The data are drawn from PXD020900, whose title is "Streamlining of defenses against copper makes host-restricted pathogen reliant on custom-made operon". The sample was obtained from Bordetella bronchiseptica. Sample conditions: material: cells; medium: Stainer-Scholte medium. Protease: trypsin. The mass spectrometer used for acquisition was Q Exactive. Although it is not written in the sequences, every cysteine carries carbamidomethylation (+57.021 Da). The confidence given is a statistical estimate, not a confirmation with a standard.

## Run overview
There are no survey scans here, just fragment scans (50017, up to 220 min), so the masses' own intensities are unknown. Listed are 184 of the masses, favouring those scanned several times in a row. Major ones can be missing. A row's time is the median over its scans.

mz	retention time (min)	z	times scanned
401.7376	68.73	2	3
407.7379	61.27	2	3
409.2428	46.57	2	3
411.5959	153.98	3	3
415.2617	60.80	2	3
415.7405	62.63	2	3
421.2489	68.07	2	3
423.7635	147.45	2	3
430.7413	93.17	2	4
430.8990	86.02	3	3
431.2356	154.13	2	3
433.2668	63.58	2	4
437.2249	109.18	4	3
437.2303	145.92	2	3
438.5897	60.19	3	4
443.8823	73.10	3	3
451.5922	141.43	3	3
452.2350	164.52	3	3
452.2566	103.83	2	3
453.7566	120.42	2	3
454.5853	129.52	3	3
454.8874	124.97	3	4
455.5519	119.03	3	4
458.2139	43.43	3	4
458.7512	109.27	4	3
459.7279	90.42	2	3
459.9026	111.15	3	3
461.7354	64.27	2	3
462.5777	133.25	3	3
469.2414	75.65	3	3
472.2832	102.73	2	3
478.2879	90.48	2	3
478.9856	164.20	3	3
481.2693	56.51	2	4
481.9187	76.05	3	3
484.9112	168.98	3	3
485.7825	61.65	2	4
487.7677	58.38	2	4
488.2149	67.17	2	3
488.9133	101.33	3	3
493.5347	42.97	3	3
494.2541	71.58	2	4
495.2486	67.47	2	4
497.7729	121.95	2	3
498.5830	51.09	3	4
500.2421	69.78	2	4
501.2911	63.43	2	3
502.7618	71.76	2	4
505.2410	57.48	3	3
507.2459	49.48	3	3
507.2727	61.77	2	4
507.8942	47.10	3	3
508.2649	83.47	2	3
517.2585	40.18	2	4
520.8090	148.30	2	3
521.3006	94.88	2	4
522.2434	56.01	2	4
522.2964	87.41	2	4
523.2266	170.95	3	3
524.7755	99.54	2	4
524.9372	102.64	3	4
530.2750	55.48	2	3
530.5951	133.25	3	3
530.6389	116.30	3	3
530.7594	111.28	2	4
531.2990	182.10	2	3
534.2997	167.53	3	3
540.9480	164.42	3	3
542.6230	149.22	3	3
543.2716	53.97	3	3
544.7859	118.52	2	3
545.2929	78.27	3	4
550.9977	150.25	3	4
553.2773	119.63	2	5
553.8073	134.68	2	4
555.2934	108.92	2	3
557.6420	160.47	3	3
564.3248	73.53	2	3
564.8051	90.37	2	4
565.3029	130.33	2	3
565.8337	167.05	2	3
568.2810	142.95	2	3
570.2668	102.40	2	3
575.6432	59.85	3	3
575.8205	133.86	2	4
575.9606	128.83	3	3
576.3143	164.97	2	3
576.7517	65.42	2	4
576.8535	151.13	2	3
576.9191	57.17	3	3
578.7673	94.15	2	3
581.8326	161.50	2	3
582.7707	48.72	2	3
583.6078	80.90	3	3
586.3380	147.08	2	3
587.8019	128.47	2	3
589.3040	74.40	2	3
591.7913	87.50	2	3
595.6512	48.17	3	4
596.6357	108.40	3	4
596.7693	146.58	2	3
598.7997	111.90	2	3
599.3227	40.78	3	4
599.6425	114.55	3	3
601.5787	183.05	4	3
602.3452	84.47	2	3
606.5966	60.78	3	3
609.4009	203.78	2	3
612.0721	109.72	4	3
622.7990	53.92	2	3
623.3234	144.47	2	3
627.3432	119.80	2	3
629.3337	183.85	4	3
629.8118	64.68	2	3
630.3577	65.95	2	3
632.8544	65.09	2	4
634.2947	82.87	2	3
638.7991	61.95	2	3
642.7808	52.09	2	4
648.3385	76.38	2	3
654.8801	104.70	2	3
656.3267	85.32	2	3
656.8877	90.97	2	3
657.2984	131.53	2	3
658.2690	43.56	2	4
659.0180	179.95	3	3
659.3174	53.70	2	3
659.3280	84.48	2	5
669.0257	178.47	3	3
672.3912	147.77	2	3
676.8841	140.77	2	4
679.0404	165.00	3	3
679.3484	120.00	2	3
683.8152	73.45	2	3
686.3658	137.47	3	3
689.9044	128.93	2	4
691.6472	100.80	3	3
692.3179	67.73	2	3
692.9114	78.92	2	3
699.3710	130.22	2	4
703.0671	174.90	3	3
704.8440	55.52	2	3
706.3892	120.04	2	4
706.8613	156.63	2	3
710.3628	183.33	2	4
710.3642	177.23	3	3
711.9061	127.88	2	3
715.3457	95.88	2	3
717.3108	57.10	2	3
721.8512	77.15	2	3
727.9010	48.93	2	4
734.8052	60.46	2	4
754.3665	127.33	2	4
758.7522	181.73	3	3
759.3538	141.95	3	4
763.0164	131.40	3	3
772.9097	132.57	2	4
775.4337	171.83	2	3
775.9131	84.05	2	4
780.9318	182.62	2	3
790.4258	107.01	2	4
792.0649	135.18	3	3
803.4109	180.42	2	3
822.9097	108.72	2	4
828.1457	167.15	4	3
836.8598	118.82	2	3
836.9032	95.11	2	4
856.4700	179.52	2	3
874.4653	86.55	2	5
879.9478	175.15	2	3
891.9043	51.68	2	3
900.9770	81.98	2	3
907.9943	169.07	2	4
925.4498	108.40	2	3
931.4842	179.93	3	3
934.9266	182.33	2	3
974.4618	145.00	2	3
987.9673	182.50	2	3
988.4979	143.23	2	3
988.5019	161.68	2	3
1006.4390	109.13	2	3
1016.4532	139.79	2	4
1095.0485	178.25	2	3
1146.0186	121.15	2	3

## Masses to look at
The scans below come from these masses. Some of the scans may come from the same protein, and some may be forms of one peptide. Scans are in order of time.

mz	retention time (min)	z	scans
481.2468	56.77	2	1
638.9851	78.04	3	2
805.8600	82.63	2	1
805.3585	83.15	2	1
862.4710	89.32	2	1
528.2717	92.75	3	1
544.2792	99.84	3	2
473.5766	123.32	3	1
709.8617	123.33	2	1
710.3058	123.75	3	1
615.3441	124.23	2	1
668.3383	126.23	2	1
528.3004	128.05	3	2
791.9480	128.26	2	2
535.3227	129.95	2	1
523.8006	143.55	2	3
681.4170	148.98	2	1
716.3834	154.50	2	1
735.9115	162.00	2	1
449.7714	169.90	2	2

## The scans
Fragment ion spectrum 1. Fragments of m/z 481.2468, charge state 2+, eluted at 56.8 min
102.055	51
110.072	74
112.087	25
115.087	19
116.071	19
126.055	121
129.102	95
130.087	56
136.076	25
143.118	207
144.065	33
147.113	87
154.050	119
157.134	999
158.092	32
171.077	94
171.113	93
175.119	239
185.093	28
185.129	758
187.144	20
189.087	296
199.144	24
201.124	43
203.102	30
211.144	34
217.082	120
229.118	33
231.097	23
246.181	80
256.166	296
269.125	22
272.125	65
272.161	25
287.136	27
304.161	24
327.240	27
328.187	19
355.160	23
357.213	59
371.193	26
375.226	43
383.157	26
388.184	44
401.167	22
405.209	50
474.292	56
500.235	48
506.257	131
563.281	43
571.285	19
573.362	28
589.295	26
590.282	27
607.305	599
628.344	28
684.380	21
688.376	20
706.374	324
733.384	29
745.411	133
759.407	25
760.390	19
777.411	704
Interpretation: SEGDVVEVK (prob. 0.90)
From: Transcription elongation factor GreA (greA, A0ABR4R8V1)
Peak annotations: E immonium 102.055, y1-H2O 129.102, y1-NH3 130.087, y1 147.113, a2 189.087, b2 217.082, y2 246.181, y3-H2O 357.213, y3 375.226, y4 474.292, y5 573.362, y7 745.411
Another precursor seems to contribute: ALAVTTTER, charge 2, m/z 481.27; its peaks: y1 175.119, b2 185.129, b3 256.166, y2 304.161, y3 405.209, y4 506.257, y5 607.305, y6 706.374, y7 777.411

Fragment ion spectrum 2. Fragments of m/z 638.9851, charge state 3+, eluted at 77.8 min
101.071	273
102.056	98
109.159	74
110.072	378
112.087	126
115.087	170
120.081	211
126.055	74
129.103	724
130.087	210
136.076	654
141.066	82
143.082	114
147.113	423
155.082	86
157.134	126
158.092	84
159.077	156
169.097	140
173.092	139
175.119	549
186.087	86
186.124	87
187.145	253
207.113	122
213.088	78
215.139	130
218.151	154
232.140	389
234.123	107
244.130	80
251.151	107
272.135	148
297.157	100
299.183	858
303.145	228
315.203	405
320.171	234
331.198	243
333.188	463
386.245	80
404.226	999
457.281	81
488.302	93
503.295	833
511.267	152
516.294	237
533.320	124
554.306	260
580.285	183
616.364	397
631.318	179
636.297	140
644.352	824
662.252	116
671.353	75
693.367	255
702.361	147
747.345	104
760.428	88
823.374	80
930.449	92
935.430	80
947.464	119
Interpretation: YRPVQPPM(ox)SDEAAAAPAK (prob. 0.99)
From: ATP-dependent helicase HrpA (hrpA, A0ABR4RHG0)
Peak annotations: Q immonium 101.071, E immonium 102.056, R-NH3 immonium 112.087, y1-H2O 129.103, y1-NH3 130.087, Y immonium 136.076, y1 147.113, y2 218.151, b2-NH3 303.145, y3 315.203, b2 320.171, y4 386.245, y5 457.281, a4 488.302, b4 516.294, y13++ 636.297, b5 644.352, y10 930.449

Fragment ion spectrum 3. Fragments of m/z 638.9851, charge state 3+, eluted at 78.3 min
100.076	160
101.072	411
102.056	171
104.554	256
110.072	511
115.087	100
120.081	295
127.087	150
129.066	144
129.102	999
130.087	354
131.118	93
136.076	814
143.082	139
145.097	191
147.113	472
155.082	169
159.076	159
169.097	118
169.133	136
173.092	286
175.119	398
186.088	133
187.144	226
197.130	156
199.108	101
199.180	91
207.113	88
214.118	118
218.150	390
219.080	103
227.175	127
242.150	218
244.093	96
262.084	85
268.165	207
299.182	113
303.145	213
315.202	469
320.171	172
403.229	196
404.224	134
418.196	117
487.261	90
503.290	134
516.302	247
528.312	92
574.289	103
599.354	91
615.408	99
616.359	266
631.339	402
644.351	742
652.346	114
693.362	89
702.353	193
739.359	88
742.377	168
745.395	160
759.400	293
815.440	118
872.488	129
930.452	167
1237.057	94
Same precursor as scan 2. Shared peaks include that scan's b2, b5, y1, y2, y3 and y10.
Interpretation: YRPVQPPM(ox)SDEAAAAPAK (prob. 0.99)
From: ATP-dependent helicase HrpA (hrpA, A0ABR4RHG0)
Peak annotations: Q immonium 101.072, E immonium 102.056, y1-H2O 129.102, y1-NH3 130.087, Y immonium 136.076, y1 147.113, internal AAA 214.118, y2 218.150, b2-NH3 303.145, y3 315.202, b2 320.171, y6 528.312, y7 599.354, a5 616.359, b5 644.351, y10 930.452

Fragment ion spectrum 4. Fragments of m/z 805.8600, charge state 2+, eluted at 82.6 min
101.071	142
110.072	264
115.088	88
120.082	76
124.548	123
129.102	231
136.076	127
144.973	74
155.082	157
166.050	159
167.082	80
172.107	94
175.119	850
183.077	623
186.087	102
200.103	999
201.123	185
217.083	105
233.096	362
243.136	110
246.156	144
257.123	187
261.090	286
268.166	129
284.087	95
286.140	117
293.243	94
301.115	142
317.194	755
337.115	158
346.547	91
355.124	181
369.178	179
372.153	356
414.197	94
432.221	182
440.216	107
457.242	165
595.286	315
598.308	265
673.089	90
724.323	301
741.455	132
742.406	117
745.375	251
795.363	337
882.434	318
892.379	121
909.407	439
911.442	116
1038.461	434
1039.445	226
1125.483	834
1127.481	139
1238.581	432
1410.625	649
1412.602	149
Interpretation: AQGDLSENAEYDAAR isolated at M+1 (prob. 0.99)
From: Transcription elongation factor GreA (greA, A0ABR4R8V1)
Peak annotations: Q immonium 101.071, Y immonium 136.076, a2 172.107, y1 175.119, b2-NH3 183.077, internal QG 186.087, b2 200.103, internal LS 201.123, internal SE 217.083, y2 246.156, b3 257.123, internal GDL 286.140, internal QGD 301.115, y3 317.194, b4-NH3 355.124, b4 372.153, internal QGDL 414.197, y4 432.221, y5 595.286, y6 724.323, y7 795.363, y8-NH3 892.379, y8 909.407, y9 1038.461, y10 1125.483, y11 1238.581, y13 1410.625

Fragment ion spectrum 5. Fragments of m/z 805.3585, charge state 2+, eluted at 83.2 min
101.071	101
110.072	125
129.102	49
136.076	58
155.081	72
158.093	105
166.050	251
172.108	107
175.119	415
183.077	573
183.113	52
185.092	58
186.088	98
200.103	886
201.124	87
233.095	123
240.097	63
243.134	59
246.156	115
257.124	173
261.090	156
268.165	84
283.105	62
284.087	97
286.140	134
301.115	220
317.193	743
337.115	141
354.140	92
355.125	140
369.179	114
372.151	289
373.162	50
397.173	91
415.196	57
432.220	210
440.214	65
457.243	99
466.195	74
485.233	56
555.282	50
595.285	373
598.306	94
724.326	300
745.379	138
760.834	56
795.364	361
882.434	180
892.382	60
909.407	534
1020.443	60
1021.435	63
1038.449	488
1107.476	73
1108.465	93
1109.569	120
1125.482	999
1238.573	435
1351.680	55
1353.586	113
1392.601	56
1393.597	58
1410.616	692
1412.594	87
Interpretation: AQGDLSENAEYDAAR (prob. 0.99)
From: Transcription elongation factor GreA (greA, A0ABR4R8V1)
Peak annotations: Q immonium 101.071, Y immonium 136.076, y1-NH3 158.093, a2 172.108, y1 175.119, b2-NH3 183.077, internal LS-H2O 183.113, internal QG 186.088, b2 200.103, internal LS 201.124, b3-NH3 240.097, y2 246.156, b3 257.124, internal GDL 286.140, internal QGD 301.115, y3 317.193, b4-H2O 354.140, b4-NH3 355.125, b4 372.151, y4-NH3 415.196, y4 432.220, a5 457.243, b5 485.233, y5 595.285, y6 724.326, y14-H2O++ 760.834, y7 795.364, y8-NH3 892.382, y8 909.407, y9-H2O 1020.443, y9 1038.449, y10-H2O 1107.476, y10-NH3 1108.465, y10 1125.482, y11 1238.573, y12 1353.586, y13-H2O 1392.601, y13-NH3 1393.597, y13 1410.616

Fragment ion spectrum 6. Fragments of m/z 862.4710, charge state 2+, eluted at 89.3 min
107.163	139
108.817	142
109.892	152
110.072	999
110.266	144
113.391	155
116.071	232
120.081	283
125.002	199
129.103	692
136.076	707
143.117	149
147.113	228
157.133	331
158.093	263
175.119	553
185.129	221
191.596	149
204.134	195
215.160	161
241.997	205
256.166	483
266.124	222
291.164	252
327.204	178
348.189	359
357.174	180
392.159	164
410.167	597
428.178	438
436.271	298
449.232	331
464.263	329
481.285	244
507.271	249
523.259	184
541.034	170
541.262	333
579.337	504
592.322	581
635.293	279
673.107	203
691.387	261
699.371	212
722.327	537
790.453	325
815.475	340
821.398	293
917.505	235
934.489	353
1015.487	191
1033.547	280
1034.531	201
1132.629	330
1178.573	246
Interpretation: AIAAHQVVIVSGETGSGK (prob. 0.99)
From: ATP-dependent helicase HrpA (hrpA, A0ABR4RHG0)
Peak annotations: H immonium 110.072, y1-H2O 129.103, y1 147.113, a2 157.133, b2 185.129, y2 204.134, b3 256.166, internal HQ 266.124, y3 291.164, b4 327.204, y4 348.189, y5 449.232, b5 464.263, b6 592.322, y7 635.293, b7 691.387, y14++ 699.371, y8 722.327, b8 790.453, y9 821.398, y10 934.489, y11 1033.547, y12 1132.629

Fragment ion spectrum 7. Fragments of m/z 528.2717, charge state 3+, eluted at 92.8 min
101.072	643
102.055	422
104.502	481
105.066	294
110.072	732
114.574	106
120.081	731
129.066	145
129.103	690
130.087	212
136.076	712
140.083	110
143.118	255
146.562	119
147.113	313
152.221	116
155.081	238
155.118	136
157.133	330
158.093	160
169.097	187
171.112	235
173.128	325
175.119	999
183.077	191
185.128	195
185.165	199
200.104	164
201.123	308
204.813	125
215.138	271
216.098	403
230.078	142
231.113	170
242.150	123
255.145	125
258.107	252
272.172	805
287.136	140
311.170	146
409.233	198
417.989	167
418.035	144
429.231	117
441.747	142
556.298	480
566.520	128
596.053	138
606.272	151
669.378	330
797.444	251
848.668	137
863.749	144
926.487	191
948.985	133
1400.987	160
Interpretation: LSQAEQEQIFHPR (prob. 0.99)
From: ATP-dependent helicase HrpA (hrpA, A0ABR4RHG0)
Peak annotations: Q immonium 101.072, E immonium 102.055, H immonium 110.072, F immonium 120.081, y1-NH3 158.093, a2 173.128, y1 175.119, b2 201.123, y2-NH3 255.145, y2 272.172, internal SQA 287.136, b3-H2O 311.170, y3 409.233, y4 556.298, y5 669.378, y6 797.444, y7 926.487

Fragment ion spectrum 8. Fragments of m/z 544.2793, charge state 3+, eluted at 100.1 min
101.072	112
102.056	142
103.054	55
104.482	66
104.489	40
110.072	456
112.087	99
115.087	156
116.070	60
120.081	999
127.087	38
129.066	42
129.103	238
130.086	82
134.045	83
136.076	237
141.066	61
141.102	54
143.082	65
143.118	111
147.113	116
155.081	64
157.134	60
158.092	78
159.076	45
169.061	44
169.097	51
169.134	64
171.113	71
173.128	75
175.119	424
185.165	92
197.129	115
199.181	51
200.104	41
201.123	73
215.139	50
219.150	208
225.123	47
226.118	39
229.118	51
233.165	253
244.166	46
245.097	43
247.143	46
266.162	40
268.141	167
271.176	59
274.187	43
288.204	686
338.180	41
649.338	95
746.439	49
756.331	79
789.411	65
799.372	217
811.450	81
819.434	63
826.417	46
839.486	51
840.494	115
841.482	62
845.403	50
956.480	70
Interpretation: RYDTIIIDEAHER (prob. 0.60); or other (prob. 0.40)
From: ATP-dependent helicase HrpA (hrpA, A0ABR4RHG0), if the peptide is right
Peak annotations: E immonium 102.056, H immonium 110.072, R-NH3 immonium 112.087, Y immonium 136.076, y1-NH3 158.092, y1 175.119, b5 649.338, y6 756.331

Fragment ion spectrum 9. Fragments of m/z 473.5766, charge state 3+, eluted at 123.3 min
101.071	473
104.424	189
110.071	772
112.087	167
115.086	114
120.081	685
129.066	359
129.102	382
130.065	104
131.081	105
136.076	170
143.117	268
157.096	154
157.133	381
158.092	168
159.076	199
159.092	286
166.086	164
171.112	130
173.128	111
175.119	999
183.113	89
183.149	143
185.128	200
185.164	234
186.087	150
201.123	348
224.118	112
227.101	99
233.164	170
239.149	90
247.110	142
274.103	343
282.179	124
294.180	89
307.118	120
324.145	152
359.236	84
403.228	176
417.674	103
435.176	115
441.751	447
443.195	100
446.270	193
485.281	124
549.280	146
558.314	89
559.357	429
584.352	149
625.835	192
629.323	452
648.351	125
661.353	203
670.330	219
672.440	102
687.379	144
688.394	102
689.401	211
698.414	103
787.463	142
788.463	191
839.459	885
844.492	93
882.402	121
Interpretation: AGQWHPLPELDR (prob. 0.90)
From: Glyoxylate/hydroxypyruvate reductase A (L490_1665, A0ABR4RD89)
Peak annotations: a2 101.071, H immonium 110.071, R-NH3 immonium 112.087, b2 129.066, y1-NH3 158.092, W immonium 159.092, y1 175.119, y3 403.228, y5 629.323, y7 839.459

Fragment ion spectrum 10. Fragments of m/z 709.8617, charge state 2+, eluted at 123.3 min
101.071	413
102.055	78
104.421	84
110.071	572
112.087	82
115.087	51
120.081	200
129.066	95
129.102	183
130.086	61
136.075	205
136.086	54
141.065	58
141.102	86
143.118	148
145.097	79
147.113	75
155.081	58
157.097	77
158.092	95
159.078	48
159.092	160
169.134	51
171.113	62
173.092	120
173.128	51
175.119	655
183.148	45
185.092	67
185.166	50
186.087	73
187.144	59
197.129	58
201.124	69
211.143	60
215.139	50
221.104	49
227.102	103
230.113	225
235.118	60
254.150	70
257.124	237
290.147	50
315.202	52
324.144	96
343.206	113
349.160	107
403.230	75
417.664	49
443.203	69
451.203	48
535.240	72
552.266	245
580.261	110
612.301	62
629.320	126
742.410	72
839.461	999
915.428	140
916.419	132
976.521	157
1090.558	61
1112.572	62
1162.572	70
Same neutral mass as scan 9, in a different charge state and at about the same time. Shared peaks include scan 9's b2, y1, y3, y5 and y7.
Interpretation: AGQWHPLPELDR (prob. 0.99)
From: Glyoxylate/hydroxypyruvate reductase A (L490_1665, A0ABR4RD89)
Peak annotations: a2 101.071, E immonium 102.055, H immonium 110.071, R-NH3 immonium 112.087, b2 129.066, y1-NH3 158.092, W immonium 159.092, y1 175.119, internal PL-CO 183.148, internal GQ 186.087, internal PL 211.143, internal PE 227.102, internal HP 235.118, b3 257.124, y2 290.147, internal WH 324.144, y3 403.230, b4 443.203, a5 552.266, b5 580.261, y5-NH3 612.301, y5 629.320, y6 742.410, y7 839.461, y8 976.521

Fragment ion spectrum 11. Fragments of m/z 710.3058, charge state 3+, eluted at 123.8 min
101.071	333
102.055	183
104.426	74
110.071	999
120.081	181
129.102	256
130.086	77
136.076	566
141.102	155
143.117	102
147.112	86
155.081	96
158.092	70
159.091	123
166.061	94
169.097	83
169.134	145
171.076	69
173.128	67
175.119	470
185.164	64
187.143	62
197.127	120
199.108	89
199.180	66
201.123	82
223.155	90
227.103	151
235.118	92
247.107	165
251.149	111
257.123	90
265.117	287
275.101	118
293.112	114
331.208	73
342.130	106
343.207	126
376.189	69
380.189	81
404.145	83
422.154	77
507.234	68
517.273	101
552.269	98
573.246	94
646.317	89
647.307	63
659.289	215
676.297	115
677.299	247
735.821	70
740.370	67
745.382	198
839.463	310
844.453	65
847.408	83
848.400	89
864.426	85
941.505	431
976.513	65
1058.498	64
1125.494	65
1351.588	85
Interpretation: unassigned

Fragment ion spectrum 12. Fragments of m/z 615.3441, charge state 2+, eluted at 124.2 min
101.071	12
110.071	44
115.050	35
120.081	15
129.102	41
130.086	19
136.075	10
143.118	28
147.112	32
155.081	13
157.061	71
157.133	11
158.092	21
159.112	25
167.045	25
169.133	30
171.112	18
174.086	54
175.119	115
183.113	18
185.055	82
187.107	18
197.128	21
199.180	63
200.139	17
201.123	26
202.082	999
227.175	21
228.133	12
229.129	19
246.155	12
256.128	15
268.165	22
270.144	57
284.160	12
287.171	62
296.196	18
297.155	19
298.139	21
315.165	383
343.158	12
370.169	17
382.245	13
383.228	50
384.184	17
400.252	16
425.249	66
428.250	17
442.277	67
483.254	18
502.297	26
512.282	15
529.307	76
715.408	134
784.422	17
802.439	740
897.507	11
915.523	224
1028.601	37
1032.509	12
Interpretation: SNLISVSSPVAR (prob. 0.99)
From: Transcription elongation factor GreA (greA, A0ABR4R8V1)
Peak annotations: internal VA-CO 143.118, y1-NH3 158.092, internal SV-CO 159.112, internal PV-CO 169.133, internal VA 171.112, a2 174.086, y1 175.119, internal IS-H2O 183.113, b2-NH3 185.055, internal SV 187.107, internal PV 197.128, internal LI-CO 199.180, internal NL-CO 200.139, internal IS 201.123, b2 202.082, internal LI 227.175, internal NL 228.133, y2-NH3 229.129, y2 246.155, internal PVA 268.165, internal SPV 284.160, a3 287.171, b3-H2O 297.155, b3-NH3 298.139, b3 315.165, a4 400.252, y4-NH3 425.249, b4 428.250, y4 442.277, y5-NH3 512.282, y5 529.307, y7 715.408, y8-H2O 784.422, y8 802.439, y9-H2O 897.507, y9 915.523, y10 1028.601

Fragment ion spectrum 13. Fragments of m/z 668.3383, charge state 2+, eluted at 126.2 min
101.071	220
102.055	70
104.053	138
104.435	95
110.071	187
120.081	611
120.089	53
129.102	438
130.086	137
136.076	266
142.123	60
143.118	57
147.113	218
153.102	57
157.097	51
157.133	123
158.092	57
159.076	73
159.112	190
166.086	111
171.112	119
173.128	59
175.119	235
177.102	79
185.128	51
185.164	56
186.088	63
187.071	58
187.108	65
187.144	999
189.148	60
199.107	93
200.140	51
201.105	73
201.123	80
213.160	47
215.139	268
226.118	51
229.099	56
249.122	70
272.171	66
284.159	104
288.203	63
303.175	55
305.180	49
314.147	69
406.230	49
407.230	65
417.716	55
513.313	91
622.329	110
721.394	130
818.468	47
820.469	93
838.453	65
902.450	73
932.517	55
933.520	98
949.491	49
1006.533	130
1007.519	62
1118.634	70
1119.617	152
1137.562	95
Interpretation: TPMGEVVGYQVR (prob. 0.99)
From: ATP-dependent helicase HrpA (hrpA, A0ABR4RHG0)
Peak annotations: Q immonium 101.071, E immonium 102.055, M immonium 104.053, Y immonium 136.076, y1-NH3 158.092, a2 171.112, y1 175.119, b2 199.107, y5 622.329, y6 721.394, y7 820.469, y9 1006.533, y10 1137.562

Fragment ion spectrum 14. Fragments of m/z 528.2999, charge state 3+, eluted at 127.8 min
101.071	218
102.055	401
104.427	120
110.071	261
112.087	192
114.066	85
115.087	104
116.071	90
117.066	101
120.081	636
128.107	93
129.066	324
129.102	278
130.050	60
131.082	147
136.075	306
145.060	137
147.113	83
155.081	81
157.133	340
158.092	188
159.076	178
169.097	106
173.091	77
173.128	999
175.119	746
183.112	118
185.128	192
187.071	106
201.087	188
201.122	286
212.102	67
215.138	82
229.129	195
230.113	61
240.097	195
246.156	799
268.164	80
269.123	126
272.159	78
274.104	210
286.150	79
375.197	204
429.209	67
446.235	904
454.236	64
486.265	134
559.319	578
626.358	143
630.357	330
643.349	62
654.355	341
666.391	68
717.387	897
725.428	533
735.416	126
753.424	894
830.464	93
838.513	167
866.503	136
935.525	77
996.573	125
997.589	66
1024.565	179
Interpretation: TVERPAVISAIAEAR (prob. 0.99)
From: Transcription elongation factor GreA (greA, A0ABR4R8V1)
Peak annotations: E immonium 102.055, R-NH3 immonium 112.087, internal SA-CO 131.082, internal AI-CO 157.133, y1-NH3 158.092, internal SA 159.076, internal PA 169.097, internal AE-CO 173.091, a2 173.128, y1 175.119, b2-H2O 183.112, internal AI 185.128, internal AE 201.087, b2 201.122, y2-NH3 229.129, y2 246.156, internal PAV 268.164, internal ISA 272.159, internal ER 286.150, y3 375.197, y4-NH3 429.209, y4 446.235, b4 486.265, y5 559.319, a6 626.358, y6 630.357, b6 654.355, y7 717.387, a7 725.428, b7-H2O 735.416, b7 753.424, y8 830.464, a8 838.513, b8 866.503, b9-H2O 935.525

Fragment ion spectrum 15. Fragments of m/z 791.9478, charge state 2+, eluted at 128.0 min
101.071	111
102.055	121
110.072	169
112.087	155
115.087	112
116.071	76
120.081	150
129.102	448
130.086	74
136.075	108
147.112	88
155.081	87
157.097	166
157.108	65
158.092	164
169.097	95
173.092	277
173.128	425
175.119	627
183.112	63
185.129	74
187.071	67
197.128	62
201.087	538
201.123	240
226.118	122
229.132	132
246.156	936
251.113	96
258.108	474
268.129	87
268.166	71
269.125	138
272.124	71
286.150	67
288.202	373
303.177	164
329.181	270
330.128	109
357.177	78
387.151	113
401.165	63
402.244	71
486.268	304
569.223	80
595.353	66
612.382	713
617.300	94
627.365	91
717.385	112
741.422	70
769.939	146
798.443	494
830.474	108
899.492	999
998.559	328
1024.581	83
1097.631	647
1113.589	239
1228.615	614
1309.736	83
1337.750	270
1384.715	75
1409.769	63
Same neutral mass as scan 14, at another charge and at about the same time. The peaks in common include that scan's b2, b4, y1, y2, y7 and y8.
Interpretation: TVERPAVISAIAEAR (prob. 0.99)
From: Transcription elongation factor GreA (greA, A0ABR4R8V1)
Peak annotations: E immonium 102.055, R-NH3 immonium 112.087, y1-H2O 157.108, y1-NH3 158.092, a2 173.128, y1 175.119, b2-H2O 183.112, b2 201.123, y2-NH3 229.132, y2 246.156, internal PAV 268.166, internal AEA 272.124, b4 486.268, y12++ 627.365, y7 717.385, y14++ 741.422, y8 830.474, b10 1024.581, y11 1097.631, b13 1337.750
Another precursor seems to contribute: AEGVDDVTGEPLVQR, charge 2, m/z 792.90; its peaks: b2 201.087, b3 258.108, y2 303.177, b4 357.177, y3 402.244, y5 612.382, y7 798.443, y8 899.492, y9 998.559, y10 1113.589, y11 1228.615

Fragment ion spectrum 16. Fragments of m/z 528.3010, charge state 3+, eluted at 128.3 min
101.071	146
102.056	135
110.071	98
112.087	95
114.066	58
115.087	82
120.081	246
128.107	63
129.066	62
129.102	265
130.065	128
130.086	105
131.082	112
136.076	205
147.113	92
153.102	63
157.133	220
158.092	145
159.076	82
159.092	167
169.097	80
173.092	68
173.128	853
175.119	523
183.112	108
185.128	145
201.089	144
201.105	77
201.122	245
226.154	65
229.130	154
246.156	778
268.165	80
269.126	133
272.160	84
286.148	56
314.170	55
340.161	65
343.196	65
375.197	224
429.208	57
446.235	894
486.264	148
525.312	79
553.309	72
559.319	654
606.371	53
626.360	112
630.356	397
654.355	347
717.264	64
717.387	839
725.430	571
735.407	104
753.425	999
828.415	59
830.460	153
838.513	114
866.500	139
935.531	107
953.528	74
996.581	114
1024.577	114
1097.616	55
Same neutral mass as scan 15, at another charge and at about the same time. Recurring here: scan 15's b2, b4, b10, y1, y2 and y7.
Interpretation: TVERPAVISAIAEAR (prob. 0.99)
From: Transcription elongation factor GreA (greA, A0ABR4R8V1)
Peak annotations: E immonium 102.056, R-NH3 immonium 112.087, internal SA-CO 131.082, internal AI-CO 157.133, y1-NH3 158.092, internal SA 159.076, internal PA 169.097, a2 173.128, y1 175.119, b2-H2O 183.112, internal AI 185.128, b2 201.122, y2-NH3 229.130, y2 246.156, internal PAV 268.165, internal ISA 272.160, internal ER 286.148, internal IAE 314.170, internal SAIA 343.196, y3 375.197, y4-NH3 429.208, y4 446.235, b4 486.264, y5 559.319, a6 626.360, y6 630.356, b6 654.355, y7 717.387, a7 725.430, b7-H2O 735.407, b7 753.425, a8 838.513, b8 866.500, b9-H2O 935.531, b9 953.528, a10 996.581, b10 1024.577

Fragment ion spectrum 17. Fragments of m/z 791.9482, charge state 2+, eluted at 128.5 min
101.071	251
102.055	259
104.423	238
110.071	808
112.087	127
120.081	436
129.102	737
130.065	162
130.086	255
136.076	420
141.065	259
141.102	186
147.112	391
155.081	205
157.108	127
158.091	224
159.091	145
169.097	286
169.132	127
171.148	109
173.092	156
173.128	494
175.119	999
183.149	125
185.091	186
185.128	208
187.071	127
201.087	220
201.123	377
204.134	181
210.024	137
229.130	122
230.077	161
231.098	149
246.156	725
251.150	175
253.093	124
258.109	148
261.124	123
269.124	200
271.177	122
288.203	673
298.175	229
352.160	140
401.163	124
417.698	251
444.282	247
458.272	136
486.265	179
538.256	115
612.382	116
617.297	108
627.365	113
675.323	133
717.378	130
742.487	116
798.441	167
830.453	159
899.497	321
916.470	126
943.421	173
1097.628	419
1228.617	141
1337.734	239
Same neutral mass as scan 16, at another charge and at about the same time. Recurring here: scan 16's b2, b4, y1, y2 and y7.
Interpretation: TVERPAVISAIAEAR (prob. 0.90)
From: Transcription elongation factor GreA (greA, A0ABR4R8V1)
Peak annotations: E immonium 102.055, R-NH3 immonium 112.087, y1-H2O 157.108, y1-NH3 158.091, a2 173.128, y1 175.119, b2 201.123, y2-NH3 229.130, y2 246.156, a4 458.272, b4 486.265, y12++ 627.365, y7 717.378, y11 1097.628, b13 1337.734

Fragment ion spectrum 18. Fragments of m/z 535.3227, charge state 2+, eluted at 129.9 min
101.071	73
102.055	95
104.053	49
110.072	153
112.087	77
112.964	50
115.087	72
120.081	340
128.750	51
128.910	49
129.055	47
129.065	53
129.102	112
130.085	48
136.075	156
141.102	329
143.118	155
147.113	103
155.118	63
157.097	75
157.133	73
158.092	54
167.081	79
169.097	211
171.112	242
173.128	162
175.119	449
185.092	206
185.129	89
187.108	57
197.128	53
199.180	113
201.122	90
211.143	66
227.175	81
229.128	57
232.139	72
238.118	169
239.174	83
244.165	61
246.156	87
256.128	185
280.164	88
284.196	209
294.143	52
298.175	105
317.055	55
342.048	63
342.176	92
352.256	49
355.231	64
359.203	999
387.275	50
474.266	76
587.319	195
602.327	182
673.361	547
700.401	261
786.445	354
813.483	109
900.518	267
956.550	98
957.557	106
Interpretation: LGLLAQEVAR (prob. 0.99)
From: ATP-dependent helicase HrpA (hrpA, A0ABR4RHG0)
Peak annotations: Q immonium 101.071, E immonium 102.055, R-NH3 immonium 112.087, a2 143.118, y1-NH3 158.092, b2 171.112, y1 175.119, y2-NH3 229.128, y2 246.156, b3 284.196, internal GLLA 355.231, y4 474.266, y5 602.327, y6 673.361, y7 786.445, y9 956.550, y9 iso1 957.557

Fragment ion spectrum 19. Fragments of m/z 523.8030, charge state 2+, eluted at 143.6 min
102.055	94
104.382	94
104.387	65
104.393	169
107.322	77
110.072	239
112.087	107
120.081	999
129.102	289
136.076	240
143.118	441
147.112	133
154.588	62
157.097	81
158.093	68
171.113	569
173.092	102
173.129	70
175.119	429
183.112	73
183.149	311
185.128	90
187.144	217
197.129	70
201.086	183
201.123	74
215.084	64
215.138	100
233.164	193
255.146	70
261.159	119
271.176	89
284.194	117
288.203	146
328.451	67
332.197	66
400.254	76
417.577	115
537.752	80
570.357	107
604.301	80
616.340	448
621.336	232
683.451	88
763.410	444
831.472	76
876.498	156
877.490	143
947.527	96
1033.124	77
Interpretation: VALFAQELR (prob. 0.99)
From: ATP-dependent helicase HrpA (hrpA, A0ABR4RHG0)
Peak annotations: E immonium 102.055, R-NH3 immonium 112.087, F immonium 120.081, a2 143.118, y1-NH3 158.093, b2 171.113, y1 175.119, internal AL 185.128, internal LF-CO 233.164, internal LF 261.159, y2-NH3 271.176, b3 284.194, y2 288.203, internal ALF 332.197, y5 616.340, y6 763.410, y7 876.498, y8 947.527

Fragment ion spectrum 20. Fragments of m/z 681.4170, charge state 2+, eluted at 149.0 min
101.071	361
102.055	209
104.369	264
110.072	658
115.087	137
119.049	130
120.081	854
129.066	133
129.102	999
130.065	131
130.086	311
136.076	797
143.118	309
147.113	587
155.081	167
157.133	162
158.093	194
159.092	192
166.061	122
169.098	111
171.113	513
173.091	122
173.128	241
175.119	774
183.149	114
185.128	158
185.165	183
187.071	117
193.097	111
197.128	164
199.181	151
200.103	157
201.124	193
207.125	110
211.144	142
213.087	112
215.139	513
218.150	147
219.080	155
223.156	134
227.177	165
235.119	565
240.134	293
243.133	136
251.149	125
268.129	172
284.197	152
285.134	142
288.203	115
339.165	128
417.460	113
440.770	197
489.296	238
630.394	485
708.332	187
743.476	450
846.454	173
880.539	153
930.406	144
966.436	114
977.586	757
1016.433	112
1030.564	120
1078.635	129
Interpretation: VAITPHIAAISLR (prob. 0.99)
From: Glyoxylate/hydroxypyruvate reductase A (L490_1665, A0ABR4RD89)
Peak annotations: H immonium 110.072, a2 143.118, y1-NH3 158.093, b2 171.113, y1 175.119, b3 284.197, y2 288.203, y8++ 440.770, y9++ 489.296, y6 630.394, y7 743.476, y8 880.539, y9 977.586, y10 1078.635

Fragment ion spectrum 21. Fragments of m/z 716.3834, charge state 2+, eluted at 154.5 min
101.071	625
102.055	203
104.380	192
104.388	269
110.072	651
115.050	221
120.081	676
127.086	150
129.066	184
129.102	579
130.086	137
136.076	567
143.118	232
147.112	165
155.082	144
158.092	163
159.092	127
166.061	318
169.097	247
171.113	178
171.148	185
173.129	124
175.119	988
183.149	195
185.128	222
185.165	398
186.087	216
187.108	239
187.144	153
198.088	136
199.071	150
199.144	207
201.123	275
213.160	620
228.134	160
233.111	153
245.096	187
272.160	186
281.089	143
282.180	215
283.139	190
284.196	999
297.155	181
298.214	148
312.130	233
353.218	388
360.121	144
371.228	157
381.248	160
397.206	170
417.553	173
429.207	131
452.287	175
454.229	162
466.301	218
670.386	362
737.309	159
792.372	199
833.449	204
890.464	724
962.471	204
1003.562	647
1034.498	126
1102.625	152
Interpretation: GGQSVIGYPALVDR (prob. 0.99)
From: ATP-dependent helicase HrpA (hrpA, A0ABR4RHG0)
Peak annotations: Q immonium 101.071, b2 115.050, Y immonium 136.076, y1-NH3 158.092, y1 175.119, internal PAL 282.180, internal ALV 284.196, b4-H2O 312.130, internal PALV 381.248, b5 429.207, y6 670.386, y7 833.449, y8 890.464, y9 1003.562, y10 1102.625

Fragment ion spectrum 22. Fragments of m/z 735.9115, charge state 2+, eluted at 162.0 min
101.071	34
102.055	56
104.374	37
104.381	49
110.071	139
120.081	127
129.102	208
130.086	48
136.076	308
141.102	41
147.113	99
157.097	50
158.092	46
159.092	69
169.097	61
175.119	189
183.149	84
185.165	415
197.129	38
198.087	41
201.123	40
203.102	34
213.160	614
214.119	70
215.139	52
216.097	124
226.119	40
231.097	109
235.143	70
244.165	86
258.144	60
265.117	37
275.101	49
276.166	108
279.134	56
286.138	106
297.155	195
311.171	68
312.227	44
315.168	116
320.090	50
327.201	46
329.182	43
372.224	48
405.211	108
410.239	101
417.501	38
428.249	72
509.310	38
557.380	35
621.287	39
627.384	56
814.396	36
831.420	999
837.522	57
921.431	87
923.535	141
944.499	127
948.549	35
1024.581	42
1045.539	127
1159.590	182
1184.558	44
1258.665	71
Interpretation: VLVNTLPLTDETR (prob. 0.99)
From: Glyoxylate/hydroxypyruvate reductase A (L490_1665, A0ABR4RD89)
Peak annotations: E immonium 102.055, y1-NH3 158.092, y1 175.119, a2 185.165, internal TL-H2O 197.129, internal NT-H2O 198.087, internal ET-CO 203.102, b2 213.160, internal VN 214.119, internal TL 215.139, internal NT 216.097, internal ET 231.097, y2 276.166, internal VNT-H2O 297.155, internal NTL-H2O 311.171, b3 312.227, internal VNT 315.168, internal LVN 327.201, internal NTL 329.182, y3 405.211, internal LVNT 428.249, b5-H2O 509.310, y5 621.287, y7-NH3 814.396, y7 831.420, y8 944.499, y9 1045.539, y10 1159.590, y11 1258.665

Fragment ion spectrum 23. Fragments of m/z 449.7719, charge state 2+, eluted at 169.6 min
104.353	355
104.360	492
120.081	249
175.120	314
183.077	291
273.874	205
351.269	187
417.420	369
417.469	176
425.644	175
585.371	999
Interpretation: (ac)-SAIPLTVR (prob. 0.65); or other (prob. 0.35)
From: Transcription elongation factor GreA (greA, A0ABR4R8V1), if the peptide is right
Peak annotations: y1 175.120, b2-H2O 183.077, y5 585.371

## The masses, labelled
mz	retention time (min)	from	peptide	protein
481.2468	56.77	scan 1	SEGDVVEVK	greA
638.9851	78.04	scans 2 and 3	YRPVQPPM(ox)SDEAAAAPAK	hrpA
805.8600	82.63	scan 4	AQGDLSENAEYDAAR isolated at M+1	greA
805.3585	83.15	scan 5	AQGDLSENAEYDAAR	greA
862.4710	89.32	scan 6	AIAAHQVVIVSGETGSGK	hrpA
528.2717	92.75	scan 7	LSQAEQEQIFHPR	hrpA
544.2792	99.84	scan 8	RYDTIIIDEAHER (uncertain)	hrpA, if the peptide is right
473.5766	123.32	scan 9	AGQWHPLPELDR	Glyoxylate/hydroxypyruvate reductase A (A0ABR4RD89)
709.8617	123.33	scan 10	AGQWHPLPELDR	Glyoxylate/hydroxypyruvate reductase A (A0ABR4RD89)
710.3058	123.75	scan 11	unlabelled	-
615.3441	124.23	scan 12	SNLISVSSPVAR	greA
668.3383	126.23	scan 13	TPMGEVVGYQVR	hrpA
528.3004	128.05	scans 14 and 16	TVERPAVISAIAEAR	greA
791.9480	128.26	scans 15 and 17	TVERPAVISAIAEAR	greA
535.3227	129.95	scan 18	LGLLAQEVAR	hrpA
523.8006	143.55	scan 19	VALFAQELR	hrpA
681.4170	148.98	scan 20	VAITPHIAAISLR	Glyoxylate/hydroxypyruvate reductase A (A0ABR4RD89)
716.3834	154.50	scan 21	GGQSVIGYPALVDR	hrpA
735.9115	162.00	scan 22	VLVNTLPLTDETR	Glyoxylate/hydroxypyruvate reductase A (A0ABR4RD89)
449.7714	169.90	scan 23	(ac)-SAIPLTVR (uncertain)	greA, if the peptide is right

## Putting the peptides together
- Scans 1, 4, 5, 12, 14, 15, 16 and 17: 4 peptides of Transcription elongation factor GreA (greA, A0ABR4R8V1). These scans cover residues 151-180, 245-256 and 262-270 of its 286 residues. Scan 23 may belong here too.
- Scans 2, 3, 6, 7, 13, 18, 19 and 21: 7 peptides of ATP-dependent helicase HrpA (hrpA, A0ABR4RHG0). These scans cover residues 45-62, 104-115, 221-238, 305-317, 1033-1046, 1143-1152 and 1267-1275 of its 1294 residues. Scan 8 may belong here too.
- Scans 9, 10, 20 and 22: 3 peptides of Glyoxylate/hydroxypyruvate reductase A (L490_1665, A0ABR4RD89). These scans cover residues 121-132, 191-203 and 268-280 of its 310 residues.